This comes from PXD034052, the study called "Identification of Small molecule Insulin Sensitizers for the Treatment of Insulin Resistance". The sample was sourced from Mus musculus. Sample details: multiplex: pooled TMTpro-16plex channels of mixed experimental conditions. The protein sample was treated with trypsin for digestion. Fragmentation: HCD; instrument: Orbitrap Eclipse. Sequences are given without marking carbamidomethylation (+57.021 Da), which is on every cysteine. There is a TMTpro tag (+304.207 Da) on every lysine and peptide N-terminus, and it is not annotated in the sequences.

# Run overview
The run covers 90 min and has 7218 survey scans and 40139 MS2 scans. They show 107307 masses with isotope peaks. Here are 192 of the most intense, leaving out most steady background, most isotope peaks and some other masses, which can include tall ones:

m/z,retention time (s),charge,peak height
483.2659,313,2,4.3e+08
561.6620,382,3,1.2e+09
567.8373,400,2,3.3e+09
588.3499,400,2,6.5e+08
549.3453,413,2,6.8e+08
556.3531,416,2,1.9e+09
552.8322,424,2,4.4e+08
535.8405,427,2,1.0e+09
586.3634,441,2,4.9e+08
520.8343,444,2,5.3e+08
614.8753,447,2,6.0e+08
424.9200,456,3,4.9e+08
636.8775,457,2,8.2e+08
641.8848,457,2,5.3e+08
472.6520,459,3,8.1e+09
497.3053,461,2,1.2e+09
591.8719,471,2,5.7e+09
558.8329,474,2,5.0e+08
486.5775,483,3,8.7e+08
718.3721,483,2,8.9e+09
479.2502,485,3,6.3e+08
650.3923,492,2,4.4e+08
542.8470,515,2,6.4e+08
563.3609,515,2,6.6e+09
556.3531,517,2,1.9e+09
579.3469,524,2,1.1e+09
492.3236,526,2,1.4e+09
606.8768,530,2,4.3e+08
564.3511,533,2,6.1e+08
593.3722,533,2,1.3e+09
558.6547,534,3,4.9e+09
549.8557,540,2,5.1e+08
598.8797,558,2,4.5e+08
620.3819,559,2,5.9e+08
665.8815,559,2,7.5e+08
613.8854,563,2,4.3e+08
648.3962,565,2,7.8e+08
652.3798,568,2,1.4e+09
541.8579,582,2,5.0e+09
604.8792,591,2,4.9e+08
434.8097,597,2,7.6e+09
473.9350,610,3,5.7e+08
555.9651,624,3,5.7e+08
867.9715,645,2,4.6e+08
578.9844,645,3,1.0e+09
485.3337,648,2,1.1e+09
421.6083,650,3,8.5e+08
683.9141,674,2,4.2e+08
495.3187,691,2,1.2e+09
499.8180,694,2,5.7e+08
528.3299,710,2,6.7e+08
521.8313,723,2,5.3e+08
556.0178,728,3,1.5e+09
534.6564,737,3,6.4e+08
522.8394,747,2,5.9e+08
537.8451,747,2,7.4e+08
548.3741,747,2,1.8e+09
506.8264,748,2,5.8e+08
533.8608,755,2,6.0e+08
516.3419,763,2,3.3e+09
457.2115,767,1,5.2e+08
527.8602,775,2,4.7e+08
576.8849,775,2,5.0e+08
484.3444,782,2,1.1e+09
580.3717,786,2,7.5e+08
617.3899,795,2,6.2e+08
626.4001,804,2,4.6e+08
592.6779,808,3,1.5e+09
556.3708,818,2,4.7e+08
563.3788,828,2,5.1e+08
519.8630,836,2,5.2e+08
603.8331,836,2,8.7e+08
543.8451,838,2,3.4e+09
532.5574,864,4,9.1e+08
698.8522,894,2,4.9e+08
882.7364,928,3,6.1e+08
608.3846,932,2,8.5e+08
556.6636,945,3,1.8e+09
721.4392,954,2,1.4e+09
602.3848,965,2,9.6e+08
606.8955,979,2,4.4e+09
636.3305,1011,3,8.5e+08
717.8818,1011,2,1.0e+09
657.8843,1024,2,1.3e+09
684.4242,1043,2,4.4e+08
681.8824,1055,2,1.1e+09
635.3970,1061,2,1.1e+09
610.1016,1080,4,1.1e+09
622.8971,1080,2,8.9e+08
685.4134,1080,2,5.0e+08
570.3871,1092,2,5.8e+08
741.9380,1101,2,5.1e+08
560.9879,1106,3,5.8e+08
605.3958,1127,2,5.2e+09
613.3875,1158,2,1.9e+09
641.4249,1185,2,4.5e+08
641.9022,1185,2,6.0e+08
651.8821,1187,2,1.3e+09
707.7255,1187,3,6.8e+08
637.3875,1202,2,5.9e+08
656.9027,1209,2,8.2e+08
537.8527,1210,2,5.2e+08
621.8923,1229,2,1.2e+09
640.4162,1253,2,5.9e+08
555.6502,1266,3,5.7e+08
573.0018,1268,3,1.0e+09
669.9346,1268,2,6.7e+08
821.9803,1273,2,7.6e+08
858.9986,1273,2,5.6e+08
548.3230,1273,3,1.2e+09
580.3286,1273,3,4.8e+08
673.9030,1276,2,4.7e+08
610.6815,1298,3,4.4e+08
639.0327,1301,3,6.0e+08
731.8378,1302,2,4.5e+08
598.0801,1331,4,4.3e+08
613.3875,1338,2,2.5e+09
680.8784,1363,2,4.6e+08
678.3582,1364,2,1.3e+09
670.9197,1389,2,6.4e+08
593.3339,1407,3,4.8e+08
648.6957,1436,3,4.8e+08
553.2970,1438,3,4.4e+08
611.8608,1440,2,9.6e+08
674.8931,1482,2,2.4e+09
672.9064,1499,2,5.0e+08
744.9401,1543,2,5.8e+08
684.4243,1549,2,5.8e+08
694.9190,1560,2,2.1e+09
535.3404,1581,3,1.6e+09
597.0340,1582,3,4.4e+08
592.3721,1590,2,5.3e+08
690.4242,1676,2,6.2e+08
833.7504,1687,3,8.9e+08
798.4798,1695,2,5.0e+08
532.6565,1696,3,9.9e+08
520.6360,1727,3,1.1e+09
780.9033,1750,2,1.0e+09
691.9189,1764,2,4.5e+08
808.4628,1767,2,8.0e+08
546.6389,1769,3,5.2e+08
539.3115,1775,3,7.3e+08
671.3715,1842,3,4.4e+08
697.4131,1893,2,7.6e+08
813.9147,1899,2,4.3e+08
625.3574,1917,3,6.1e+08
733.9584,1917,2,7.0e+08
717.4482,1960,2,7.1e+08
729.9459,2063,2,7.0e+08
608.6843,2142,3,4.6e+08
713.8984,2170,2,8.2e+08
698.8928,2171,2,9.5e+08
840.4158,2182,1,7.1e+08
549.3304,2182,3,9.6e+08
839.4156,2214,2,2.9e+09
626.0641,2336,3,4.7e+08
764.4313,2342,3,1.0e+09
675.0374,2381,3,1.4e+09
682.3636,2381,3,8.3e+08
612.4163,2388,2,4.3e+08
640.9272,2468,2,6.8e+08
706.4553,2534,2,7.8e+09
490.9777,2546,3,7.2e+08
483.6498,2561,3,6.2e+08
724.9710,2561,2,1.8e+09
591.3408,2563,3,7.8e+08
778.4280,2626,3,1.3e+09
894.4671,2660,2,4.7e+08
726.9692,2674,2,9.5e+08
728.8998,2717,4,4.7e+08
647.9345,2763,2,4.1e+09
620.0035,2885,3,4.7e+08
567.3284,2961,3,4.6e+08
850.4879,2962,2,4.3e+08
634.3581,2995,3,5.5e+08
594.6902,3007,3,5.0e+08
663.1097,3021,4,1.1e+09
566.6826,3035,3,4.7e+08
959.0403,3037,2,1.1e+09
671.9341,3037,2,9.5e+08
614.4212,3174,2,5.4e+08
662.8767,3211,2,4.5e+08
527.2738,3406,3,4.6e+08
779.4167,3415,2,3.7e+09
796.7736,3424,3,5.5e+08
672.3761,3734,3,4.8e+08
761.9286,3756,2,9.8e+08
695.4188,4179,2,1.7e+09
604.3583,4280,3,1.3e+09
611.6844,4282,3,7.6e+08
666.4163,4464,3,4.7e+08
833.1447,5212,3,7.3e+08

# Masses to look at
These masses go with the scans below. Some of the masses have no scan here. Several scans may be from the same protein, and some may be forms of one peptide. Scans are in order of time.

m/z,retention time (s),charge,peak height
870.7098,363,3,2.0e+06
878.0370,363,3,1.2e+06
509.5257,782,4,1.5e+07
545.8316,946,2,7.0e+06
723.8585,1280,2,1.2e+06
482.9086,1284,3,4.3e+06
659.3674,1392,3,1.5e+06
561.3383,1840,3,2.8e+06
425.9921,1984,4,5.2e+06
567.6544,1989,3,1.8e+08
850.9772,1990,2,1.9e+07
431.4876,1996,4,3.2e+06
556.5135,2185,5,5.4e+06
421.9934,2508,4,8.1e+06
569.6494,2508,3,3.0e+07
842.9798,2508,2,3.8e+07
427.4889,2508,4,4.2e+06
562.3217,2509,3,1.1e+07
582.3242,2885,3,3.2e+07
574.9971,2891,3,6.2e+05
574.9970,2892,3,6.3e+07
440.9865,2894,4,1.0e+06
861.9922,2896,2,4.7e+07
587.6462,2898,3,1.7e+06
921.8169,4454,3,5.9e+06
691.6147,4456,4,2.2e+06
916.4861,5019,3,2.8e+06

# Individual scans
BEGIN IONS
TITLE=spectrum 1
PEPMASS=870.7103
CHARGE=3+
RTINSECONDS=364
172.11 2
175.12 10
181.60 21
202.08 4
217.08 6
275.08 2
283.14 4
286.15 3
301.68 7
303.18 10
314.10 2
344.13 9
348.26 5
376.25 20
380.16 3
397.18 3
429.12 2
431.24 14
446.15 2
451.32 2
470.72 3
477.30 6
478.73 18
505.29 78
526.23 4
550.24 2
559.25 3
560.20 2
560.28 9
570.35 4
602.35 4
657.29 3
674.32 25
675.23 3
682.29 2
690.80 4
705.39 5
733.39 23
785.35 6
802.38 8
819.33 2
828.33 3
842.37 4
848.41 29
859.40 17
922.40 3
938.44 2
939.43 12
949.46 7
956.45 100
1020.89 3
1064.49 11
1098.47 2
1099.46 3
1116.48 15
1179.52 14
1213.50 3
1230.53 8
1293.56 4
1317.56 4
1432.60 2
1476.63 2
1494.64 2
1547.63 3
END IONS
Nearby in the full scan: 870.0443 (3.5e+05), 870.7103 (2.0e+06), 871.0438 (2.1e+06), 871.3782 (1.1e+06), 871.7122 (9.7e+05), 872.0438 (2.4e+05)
Match: AEPMDTDDNSNCPGQNEQQR
How sure: secure
Fragment matches: y1 175.12 | y2 303.18 | y3 431.24 | y4 560.28 | y5 674.32 | y6 802.38 | y7 859.40 | y8 956.45 | y8²⁺ 478.73 | y9 1116.48 | y10 1230.53 | y11 1317.56 | b1 376.25 | b2 505.29 | b3 602.35 | b4 733.39 | b5 848.41 | b6 949.46 | b7 1064.49 | b8 1179.52 | b9 1293.56 | b11 1494.64 | y2-NH3 286.15 | y5-NH3 657.29 | y6-NH3 785.35 | y7-NH3 842.37 | y8-H2O 938.44 | y8-NH3 939.43 | y9-H2O 1098.47 | y9-NH3 1099.46 | y10-NH3 1213.50 | b11-H2O 1476.63 | a1 348.26 | a2 477.30 | a4 705.39 | int NS 202.08 | int DT 217.08 | int NC 275.08 | int PGQ 283.14 | int PMD 344.13 | int PGQN 397.18 | int TDDN 446.15 | int PGQNE 526.23 | int PMDTD 560.20 | int PMDTDD 675.23

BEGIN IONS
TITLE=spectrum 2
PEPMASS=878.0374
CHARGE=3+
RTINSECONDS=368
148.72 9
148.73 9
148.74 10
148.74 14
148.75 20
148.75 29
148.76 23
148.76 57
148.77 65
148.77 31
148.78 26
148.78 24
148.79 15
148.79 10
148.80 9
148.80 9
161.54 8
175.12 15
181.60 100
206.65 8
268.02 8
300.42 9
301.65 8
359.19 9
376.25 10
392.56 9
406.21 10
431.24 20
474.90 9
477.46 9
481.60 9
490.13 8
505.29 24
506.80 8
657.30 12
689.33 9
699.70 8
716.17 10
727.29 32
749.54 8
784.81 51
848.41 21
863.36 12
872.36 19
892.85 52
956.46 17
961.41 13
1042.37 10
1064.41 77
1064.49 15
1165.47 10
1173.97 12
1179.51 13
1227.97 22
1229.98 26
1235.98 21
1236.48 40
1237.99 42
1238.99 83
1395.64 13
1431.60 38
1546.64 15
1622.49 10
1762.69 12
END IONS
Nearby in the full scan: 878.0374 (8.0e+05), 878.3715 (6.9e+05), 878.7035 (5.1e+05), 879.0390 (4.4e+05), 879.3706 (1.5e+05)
Match: AEPMDTDDNSNCPGQNEQQR with a sodium ion in place of a proton (+21.982 Da); the site is not settled
How sure: uncertain
Fragment matches: y1 175.12 | y3 431.24 | y8 956.46 | y12 1431.60 | y13²⁺ 784.81 | y15²⁺ 892.85 | y18²⁺ 1064.41 | b1 376.25 | b2 505.29 | b5 848.41 | b7 1064.49 | y5-NH3 657.30 | parent-NH3³⁺ 872.36

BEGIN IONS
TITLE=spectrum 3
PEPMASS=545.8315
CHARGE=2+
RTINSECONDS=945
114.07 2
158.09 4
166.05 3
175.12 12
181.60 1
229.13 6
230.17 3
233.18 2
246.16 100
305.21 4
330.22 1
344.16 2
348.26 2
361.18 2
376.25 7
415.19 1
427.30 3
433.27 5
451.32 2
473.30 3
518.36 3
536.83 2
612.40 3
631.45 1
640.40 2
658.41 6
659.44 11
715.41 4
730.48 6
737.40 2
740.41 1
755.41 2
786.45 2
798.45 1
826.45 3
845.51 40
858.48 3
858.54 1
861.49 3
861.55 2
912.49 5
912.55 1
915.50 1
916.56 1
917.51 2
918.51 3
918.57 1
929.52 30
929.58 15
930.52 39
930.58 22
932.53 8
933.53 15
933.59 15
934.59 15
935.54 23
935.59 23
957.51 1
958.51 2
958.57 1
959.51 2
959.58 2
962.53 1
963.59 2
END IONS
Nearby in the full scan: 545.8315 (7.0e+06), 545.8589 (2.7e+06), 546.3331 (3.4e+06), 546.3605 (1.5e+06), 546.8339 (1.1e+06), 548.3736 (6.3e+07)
Match: AGLLADAR
How sure: secure
Fragment matches: y1 175.12 | y2 246.16 | y3 361.18 | y7 715.41 | b1 376.25 | b2 433.27 | b4 659.44 | b5 730.48 | b6 845.51 | y1-NH3 158.09 | y2-NH3 229.13 | y3-NH3 344.16 | y4-NH3 415.19 | a1 348.26 | a3 518.36 | a4 631.45 | parent-H2O²⁺ 536.83 | tag ion 305.21

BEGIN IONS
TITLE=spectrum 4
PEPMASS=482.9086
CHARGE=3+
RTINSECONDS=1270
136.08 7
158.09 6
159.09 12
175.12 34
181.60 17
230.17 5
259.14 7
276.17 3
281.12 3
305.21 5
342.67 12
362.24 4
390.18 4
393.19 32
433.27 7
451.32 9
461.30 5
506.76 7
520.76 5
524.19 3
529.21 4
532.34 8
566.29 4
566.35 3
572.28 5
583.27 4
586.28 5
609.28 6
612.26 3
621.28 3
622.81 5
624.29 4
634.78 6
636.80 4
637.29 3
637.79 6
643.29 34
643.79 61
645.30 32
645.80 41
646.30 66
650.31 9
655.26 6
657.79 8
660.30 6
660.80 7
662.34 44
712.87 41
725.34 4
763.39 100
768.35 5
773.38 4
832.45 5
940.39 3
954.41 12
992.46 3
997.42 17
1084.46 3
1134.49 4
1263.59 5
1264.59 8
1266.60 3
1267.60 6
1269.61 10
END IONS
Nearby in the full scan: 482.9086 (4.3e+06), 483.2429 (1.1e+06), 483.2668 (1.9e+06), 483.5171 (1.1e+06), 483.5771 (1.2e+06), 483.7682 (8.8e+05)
Match: QGGDLGWMTR with a sodium ion in place of a proton (+21.982 Da) (unlocalised)
How sure: probable
Fragment matches: y1 175.12 | y2 276.17 | y5 650.31 | y6 763.39 | b1 433.27 | y1-NH3 158.09 | y2-NH3 259.14 | y3-NH3 390.18 | y8-NH3 940.39 | y9-NH3 997.42 | Imm-W 159.09 | tag ion 305.21

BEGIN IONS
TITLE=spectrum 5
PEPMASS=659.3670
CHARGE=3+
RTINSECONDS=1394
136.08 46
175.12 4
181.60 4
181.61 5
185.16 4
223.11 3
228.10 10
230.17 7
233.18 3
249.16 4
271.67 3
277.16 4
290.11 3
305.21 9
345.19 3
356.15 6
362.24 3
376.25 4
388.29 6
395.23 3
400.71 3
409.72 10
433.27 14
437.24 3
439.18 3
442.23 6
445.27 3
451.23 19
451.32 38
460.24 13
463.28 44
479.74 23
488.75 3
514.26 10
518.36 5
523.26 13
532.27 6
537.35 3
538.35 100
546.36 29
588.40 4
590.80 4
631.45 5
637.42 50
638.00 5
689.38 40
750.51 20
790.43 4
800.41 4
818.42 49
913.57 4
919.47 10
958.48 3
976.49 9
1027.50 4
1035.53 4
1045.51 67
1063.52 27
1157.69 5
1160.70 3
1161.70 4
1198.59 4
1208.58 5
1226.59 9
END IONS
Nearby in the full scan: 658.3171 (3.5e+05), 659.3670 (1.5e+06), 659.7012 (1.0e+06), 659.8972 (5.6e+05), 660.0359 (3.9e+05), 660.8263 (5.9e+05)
Match: GTPEETGSYLVSK
How sure: secure
Fragment matches: y1 451.32 | y2 538.35 | y3 637.42 | y4 750.51 | y5 913.57 | b1 362.24 | b2 463.28 | b4 689.38 | b5 818.42 | b6 919.47 | b7 976.49 | b8 1063.52 | b9 1226.59 | b2-H2O 445.27 | b5-H2O 800.41 | b7-H2O 958.48 | b8-H2O 1045.51 | b9-H2O 1208.58 | a5 790.43 | a8 1035.53 | a9 1198.59 | int YL-CO 249.16 | int YL 277.16 | int PEE 356.15 | Imm-Y 136.08 | tag ion 305.21

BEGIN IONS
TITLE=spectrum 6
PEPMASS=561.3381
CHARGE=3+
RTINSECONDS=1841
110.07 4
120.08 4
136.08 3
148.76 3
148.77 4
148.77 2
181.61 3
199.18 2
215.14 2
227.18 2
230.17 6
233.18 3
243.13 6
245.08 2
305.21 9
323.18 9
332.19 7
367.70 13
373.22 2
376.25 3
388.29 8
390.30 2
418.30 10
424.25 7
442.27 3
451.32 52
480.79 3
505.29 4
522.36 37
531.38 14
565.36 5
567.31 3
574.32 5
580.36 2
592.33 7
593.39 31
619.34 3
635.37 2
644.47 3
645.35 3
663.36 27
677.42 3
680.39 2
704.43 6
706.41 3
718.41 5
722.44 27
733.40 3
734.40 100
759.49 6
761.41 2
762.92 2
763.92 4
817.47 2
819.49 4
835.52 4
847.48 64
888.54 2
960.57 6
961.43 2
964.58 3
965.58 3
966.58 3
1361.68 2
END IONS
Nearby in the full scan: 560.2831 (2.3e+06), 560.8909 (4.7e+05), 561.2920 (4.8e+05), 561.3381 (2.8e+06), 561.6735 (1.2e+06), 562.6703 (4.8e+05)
Match: AESAALIEAAK
How sure: secure
Fragment matches: y1 451.32 | y2 522.36 | y3 593.39 | y4 722.44 | y5 835.52 | b1 376.25 | b2 505.29 | b3 592.33 | b4 663.36 | b5 734.40 | b6 847.48 | b7 960.57 | y4-H2O 704.43 | b3-H2O 574.32 | b4-H2O 645.35 | a4 635.37 | a5 706.41 | a6 819.49 | int LI-CO 199.18 | int IE-CO 215.14 | int LI 227.18 | int IE 243.13 | tag ion 305.21

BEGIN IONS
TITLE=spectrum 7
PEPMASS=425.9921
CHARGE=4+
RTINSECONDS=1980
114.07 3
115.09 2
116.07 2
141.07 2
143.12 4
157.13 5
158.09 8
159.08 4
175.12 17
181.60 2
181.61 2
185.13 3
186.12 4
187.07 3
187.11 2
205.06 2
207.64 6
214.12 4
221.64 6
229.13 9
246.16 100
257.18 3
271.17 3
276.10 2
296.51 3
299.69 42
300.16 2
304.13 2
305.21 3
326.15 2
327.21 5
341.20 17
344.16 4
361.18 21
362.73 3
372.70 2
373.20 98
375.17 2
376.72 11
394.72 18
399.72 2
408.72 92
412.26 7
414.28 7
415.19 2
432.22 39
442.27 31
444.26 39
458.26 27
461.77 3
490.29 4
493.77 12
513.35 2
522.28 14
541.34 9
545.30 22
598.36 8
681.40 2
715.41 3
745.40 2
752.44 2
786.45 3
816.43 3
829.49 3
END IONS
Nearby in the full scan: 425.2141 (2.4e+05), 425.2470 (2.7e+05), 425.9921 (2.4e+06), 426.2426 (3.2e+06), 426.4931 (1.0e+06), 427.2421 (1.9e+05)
Relative to scan 3, this peptide measures about 610.29 Da heavier. The peaks in common include scan 3's y1, y2, y3 and y7.
Match: HVGM[Oxidation]AVAGLLADAR
How sure: secure
Fragment matches: y1 175.12 | y2 246.16 | y3 361.18 | y4 432.22 | y5 545.30 | y7 715.41 | y8 786.45 | b1 442.27 | b1²⁺ 221.64 | b2 541.34 | b2²⁺ 271.17 | b3 598.36 | b3²⁺ 299.69 | b4 745.40 | b4²⁺ 373.20 | b5 816.43 | b5²⁺ 408.72 | b6²⁺ 458.26 | b7²⁺ 493.77 | b8²⁺ 522.28 | y1-NH3 158.09 | y2-NH3 229.13 | y3-NH3 344.16 | y4-NH3 415.19 | b4-CH4SO 681.40 | b5-CH4SO 752.44 | b5-H2O²⁺ 399.72 | a1 414.28 | a2 513.35 | int LA-CO 157.13 | int AD-CO 159.08 | int LA 185.13 | int AD 187.07 | int GM[Oxidation] 205.06 | int GM[Oxidation]A 276.10 | int LAD 300.16 | int VGM[Oxidation] 304.13 | int VGM[Oxidation]A 375.17 | tag ion 305.21

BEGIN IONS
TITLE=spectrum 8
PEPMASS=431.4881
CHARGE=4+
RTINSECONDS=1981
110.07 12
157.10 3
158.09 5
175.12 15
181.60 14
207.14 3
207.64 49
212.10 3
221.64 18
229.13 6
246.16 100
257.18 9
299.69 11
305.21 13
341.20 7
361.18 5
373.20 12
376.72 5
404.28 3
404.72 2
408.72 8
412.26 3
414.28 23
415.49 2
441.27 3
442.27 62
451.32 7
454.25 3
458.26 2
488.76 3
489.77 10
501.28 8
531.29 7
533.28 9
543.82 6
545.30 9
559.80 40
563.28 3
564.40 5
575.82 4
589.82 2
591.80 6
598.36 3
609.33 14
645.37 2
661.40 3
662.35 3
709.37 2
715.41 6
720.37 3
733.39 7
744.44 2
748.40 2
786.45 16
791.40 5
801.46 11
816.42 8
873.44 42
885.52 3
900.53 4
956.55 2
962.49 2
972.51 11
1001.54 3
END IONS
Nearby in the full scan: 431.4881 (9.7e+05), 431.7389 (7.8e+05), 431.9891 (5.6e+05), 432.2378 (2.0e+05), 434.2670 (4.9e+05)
Match: unknown

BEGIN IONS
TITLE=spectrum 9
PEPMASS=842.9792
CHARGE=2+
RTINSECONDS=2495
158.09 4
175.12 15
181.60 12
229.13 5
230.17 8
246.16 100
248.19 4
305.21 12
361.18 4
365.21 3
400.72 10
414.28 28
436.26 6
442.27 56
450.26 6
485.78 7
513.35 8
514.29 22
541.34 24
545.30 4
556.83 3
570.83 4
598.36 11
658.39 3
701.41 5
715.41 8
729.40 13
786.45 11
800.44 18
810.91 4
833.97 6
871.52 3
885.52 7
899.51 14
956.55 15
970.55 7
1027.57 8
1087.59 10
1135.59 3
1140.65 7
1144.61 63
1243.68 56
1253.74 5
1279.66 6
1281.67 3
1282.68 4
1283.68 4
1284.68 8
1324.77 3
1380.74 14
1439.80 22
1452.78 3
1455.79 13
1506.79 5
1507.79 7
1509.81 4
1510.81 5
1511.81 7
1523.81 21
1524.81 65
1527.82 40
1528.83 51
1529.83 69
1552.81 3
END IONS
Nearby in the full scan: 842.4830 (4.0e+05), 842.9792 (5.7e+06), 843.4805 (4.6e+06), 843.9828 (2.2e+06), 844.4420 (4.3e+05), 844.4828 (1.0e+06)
Against scan 7, the neutral mass is about 16.00 Da lighter. Shared peaks include that scan's b2, b3, y1, y2, y3, y5, y7 and y8. Moved by the same mass, divided by the ion's charge: scan 7's b4 to 729.40, b5 to 800.44, b7²⁺ to 485.78, b8²⁺ to 514.29.
Match: HVGMAVAGLLADAR
How sure: secure
Fragment matches: y1 175.12 | y2 246.16 | y3 361.18 | y5 545.30 | y6 658.39 | y7 715.41 | y8 786.45 | y9 885.52 | y10 956.55 | y11 1087.59 | y12 1144.61 | y13 1243.68 | b1 442.27 | b2 541.34 | b3 598.36 | b4 729.40 | b5 800.44 | b6 899.51 | b7 970.55 | b7²⁺ 485.78 | b8 1027.57 | b8²⁺ 514.29 | b9 1140.65 | b9²⁺ 570.83 | b10 1253.74 | b11 1324.77 | b12 1439.80 | y1-NH3 158.09 | y2-NH3 229.13 | a1 414.28 | a2 513.35 | a4 701.41 | a6 871.52 | parent-H2O²⁺ 833.97 | tag ion 305.21

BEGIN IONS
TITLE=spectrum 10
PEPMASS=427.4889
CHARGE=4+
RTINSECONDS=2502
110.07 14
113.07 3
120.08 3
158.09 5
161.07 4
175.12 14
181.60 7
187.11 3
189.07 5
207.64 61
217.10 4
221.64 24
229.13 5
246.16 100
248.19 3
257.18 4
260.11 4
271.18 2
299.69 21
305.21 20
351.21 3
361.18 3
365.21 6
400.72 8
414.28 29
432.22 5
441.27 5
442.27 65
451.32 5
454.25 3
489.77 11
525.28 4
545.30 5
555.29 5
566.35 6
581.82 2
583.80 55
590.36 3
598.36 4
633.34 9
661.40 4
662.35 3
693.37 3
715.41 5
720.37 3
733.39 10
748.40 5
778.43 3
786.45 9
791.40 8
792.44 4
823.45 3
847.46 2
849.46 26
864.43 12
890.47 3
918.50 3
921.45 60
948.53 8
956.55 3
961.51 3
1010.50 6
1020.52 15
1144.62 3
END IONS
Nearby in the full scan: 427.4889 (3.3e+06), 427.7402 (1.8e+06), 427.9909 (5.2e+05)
Match: unassigned

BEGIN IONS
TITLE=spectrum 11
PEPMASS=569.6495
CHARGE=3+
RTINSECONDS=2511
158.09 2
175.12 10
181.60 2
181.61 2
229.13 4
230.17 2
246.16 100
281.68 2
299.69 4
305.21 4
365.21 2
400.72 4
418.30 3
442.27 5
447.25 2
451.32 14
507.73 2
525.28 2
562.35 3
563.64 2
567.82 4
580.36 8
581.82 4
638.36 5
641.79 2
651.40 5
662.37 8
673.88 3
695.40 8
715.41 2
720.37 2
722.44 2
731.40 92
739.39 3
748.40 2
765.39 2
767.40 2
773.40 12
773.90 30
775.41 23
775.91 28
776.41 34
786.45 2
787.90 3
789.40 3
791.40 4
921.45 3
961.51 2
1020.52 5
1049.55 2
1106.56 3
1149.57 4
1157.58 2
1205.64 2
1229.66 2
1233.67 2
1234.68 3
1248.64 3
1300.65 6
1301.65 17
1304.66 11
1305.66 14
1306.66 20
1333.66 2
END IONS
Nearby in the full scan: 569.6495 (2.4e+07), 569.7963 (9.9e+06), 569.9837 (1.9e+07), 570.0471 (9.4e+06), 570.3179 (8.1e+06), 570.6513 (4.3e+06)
Match: no confident match

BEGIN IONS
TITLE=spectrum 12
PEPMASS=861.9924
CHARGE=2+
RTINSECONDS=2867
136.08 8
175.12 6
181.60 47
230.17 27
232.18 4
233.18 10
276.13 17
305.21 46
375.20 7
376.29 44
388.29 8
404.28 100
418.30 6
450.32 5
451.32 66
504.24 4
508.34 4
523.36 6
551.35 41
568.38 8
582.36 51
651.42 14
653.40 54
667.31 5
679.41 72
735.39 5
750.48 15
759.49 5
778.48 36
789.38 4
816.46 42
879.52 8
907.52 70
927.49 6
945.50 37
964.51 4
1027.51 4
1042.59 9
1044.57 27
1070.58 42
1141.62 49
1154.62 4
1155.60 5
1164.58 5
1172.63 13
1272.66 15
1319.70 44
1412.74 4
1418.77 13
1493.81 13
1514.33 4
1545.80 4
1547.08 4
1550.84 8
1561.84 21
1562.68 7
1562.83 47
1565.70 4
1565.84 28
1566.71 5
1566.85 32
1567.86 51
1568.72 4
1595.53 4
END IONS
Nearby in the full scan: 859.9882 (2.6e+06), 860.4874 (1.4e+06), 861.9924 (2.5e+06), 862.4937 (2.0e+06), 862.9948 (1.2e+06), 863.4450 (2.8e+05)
Match: VFQVEYAMK
How sure: secure
Fragment matches: y1 451.32 | y2 582.36 | y3 653.40 | y4 816.46 | y5 945.50 | y6 1044.57 | y7 1172.63 | y8 1319.70 | b1 404.28 | b2 551.35 | b3 679.41 | b4 778.48 | b5 907.52 | b6 1070.58 | b7 1141.62 | b8 1272.66 | y5-H2O 927.49 | y7-H2O 1154.62 | y7-NH3 1155.60 | a1 376.29 | a2 523.36 | a3 651.42 | a4 750.48 | a5 879.52 | a6 1042.59 | int FQ 276.13 | int FQV 375.20 | int FQVE 504.24 | Imm-Y 136.08 | tag ion 305.21

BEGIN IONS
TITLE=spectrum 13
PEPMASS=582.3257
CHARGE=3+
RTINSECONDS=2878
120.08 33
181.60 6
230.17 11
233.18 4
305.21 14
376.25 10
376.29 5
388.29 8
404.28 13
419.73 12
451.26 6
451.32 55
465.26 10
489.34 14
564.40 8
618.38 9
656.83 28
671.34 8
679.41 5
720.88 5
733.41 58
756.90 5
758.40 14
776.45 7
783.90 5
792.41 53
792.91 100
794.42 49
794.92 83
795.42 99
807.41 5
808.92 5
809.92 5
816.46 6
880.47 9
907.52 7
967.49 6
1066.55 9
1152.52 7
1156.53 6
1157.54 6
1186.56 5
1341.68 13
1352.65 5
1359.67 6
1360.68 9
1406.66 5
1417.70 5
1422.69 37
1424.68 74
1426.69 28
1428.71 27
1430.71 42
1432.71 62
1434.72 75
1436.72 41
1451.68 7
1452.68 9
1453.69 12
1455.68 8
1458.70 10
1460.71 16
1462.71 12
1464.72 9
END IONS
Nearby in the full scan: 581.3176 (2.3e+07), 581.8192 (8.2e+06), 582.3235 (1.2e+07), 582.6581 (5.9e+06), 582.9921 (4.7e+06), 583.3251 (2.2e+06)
Match: VFQVEYAMK plus a sodium ion in place of a proton (+21.982 Da), site not determined
How sure: uncertain
Fragment matches: y1 451.32 | y4 816.46 | y5 967.49 | y6 1066.55 | y8 1341.68 | y8²⁺ 671.34 | b1 404.28 | b3 679.41 | a1 376.29 | Imm-F 120.08 | tag ion 305.21

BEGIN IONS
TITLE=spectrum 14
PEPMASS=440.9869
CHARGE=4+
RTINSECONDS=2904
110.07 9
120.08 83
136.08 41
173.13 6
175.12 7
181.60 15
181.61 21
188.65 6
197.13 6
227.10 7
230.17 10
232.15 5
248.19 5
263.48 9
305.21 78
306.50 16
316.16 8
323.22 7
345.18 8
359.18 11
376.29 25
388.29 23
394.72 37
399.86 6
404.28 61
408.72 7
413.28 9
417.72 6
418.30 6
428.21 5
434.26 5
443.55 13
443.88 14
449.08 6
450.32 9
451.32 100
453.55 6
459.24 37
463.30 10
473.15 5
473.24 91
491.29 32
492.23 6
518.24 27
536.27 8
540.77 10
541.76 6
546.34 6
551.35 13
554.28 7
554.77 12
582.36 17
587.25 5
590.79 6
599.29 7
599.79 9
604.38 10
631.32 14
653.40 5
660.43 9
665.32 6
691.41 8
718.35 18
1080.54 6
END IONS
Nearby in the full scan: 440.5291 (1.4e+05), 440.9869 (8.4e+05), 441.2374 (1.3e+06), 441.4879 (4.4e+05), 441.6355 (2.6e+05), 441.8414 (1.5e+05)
Relative to scan 12, the neutral mass is about 37.95 Da heavier. Shared peaks include scan 12's b1, b2, y1, y2 and y3.
Match: VFQVEYAMK with a calcium ion in place of two protons (+37.947 Da); the site is not settled
How sure: probable
Fragment matches: y1 451.32 | y2 582.36 | y3 653.40 | y5²⁺ 492.23 | y6²⁺ 541.76 | b1 404.28 | b2 551.35 | a1 376.29 | Imm-F 120.08 | Imm-Y 136.08 | tag ion 305.21

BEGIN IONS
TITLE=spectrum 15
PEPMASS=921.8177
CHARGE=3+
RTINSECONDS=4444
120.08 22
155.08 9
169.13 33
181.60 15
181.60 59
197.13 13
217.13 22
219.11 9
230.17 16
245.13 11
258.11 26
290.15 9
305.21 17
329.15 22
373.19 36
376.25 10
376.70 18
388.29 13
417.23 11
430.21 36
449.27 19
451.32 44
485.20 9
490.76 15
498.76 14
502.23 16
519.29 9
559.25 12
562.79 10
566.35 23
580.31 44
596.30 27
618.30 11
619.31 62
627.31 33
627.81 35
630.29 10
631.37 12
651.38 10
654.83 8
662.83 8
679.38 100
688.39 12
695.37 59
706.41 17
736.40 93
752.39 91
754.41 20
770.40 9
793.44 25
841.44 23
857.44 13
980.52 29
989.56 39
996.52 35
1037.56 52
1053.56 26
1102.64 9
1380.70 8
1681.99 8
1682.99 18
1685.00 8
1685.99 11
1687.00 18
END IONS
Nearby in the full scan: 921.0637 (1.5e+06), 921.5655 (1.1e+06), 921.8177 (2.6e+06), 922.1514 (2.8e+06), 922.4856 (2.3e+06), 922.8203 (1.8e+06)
Match: GSM[Oxidation]VGPFQEAAFALPVSGMDK
How sure: probable
Fragment matches: y1 451.32 | y2 566.35 | y4 754.41 | y5 841.44 | y7 1037.56 | y7²⁺ 519.29 | b2 449.27 | b3 596.30 | b4 695.37 | b5 752.39 | b7 996.52 | y3-H2O 679.38 | y4-H2O 736.40 | b4-CH4SO 631.37 | b5-CH4SO 688.39 | int AAF 290.15 | int QEA 329.15 | int PFQ 373.19 | int GPFQ 430.21 | int PFQE 502.23 | Imm-F 120.08 | tag ion 305.21

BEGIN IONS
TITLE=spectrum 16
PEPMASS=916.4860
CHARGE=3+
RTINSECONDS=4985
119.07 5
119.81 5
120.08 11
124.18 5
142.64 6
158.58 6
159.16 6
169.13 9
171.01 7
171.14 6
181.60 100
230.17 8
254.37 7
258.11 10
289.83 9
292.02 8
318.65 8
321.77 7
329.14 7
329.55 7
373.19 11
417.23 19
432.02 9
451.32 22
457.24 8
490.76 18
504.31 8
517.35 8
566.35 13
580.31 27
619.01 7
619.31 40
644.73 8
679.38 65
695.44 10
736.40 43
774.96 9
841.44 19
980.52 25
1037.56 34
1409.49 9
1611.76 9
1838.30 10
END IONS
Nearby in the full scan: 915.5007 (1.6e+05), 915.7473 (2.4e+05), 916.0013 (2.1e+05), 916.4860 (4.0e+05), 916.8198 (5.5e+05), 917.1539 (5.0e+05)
Compared with scan 15, this peptide measures about 16.00 Da lighter. Shared peaks include scan 15's y1, y2, y5 and y7. Shifted by that mass: that scan's b3 to 580.31, b4 to 679.38, b5 to 736.40, b7 to 980.52.
Match: GSMVGPFQEAAFALPVSGMDK
How sure: probable
Fragment matches: y1 451.32 | y2 566.35 | y5 841.44 | y7 1037.56 | b3 580.31 | b4 679.38 | b5 736.40 | b7 980.52 | int QEA 329.14 | int PFQ 373.19 | Imm-F 120.08

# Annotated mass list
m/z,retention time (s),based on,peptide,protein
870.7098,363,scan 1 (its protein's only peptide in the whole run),AEPMDTDDNSNCPGQNEQQR,Med7 (rests on one peptide)
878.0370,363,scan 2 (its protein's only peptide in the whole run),AEPMDTDDNSNCPGQNEQQR + a sodium ion in place of a proton (+21.982 Da) (site open) (only a guess),"Med7, if the peptide is right (rests on one peptide)"
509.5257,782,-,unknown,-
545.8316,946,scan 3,AGLLADAR,Psma3
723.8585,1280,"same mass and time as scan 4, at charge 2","QGGDLGWMTR, carrying a sodium ion in place of a proton (+21.982 Da) at an undetermined site",Pin4
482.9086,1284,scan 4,"QGGDLGWMTR and a sodium ion in place of a proton (+21.982 Da), position not fixed by the fragments",Pin4
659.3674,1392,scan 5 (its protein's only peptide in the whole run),GTPEETGSYLVSK,Malt1 (rests on one peptide)
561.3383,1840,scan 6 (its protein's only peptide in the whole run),AESAALIEAAK,Cnot10 (rests on one peptide)
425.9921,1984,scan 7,HVGM[Oxidation]AVAGLLADAR,Psma3
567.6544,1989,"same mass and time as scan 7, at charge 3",HVGM[Oxidation]AVAGLLADAR,Psma3
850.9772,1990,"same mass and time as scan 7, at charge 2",HVGM[Oxidation]AVAGLLADAR,Psma3
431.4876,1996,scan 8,unknown,-
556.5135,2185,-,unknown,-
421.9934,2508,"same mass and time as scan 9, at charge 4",HVGMAVAGLLADAR,Psma3
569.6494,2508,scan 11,unknown,-
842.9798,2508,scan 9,HVGMAVAGLLADAR,Psma3
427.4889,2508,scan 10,unknown,-
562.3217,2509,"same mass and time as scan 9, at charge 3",HVGMAVAGLLADAR,Psma3
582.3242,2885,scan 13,"VFQVEYAMK and a sodium ion in place of a proton (+21.982 Da), position not fixed by the fragments (only a guess)","Psma3, if the peptide is right"
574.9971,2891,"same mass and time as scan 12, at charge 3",VFQVEYAMK,Psma3
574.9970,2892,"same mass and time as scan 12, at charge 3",VFQVEYAMK,Psma3
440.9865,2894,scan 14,"VFQVEYAMK, carrying a calcium ion in place of two protons (+37.947 Da) at an undetermined site",Psma3
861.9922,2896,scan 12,VFQVEYAMK,Psma3
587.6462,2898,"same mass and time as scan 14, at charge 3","VFQVEYAMK and a calcium ion in place of two protons (+37.947 Da), position not fixed by the fragments",Psma3
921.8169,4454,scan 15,GSM[Oxidation]VGPFQEAAFALPVSGMDK,Pin4
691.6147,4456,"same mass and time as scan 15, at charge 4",GSM[Oxidation]VGPFQEAAFALPVSGMDK,Pin4
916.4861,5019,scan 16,GSMVGPFQEAAFALPVSGMDK,Pin4

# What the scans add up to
- Scans 3, 7, 9, 12 and 14: 3 peptides of Proteasome subunit alpha type-3 (Psma3, O70435). These scans cover residues 21-29 and 73-86 of its 255 residues. Scan 13 may belong here too.
- Scans 4, 15 and 16: 2 peptides of Peptidyl-prolyl cis-trans isomerase NIMA-interacting 4 (Pin4, Q9CWW6). These scans cover residues 78-108 of its 131 residues.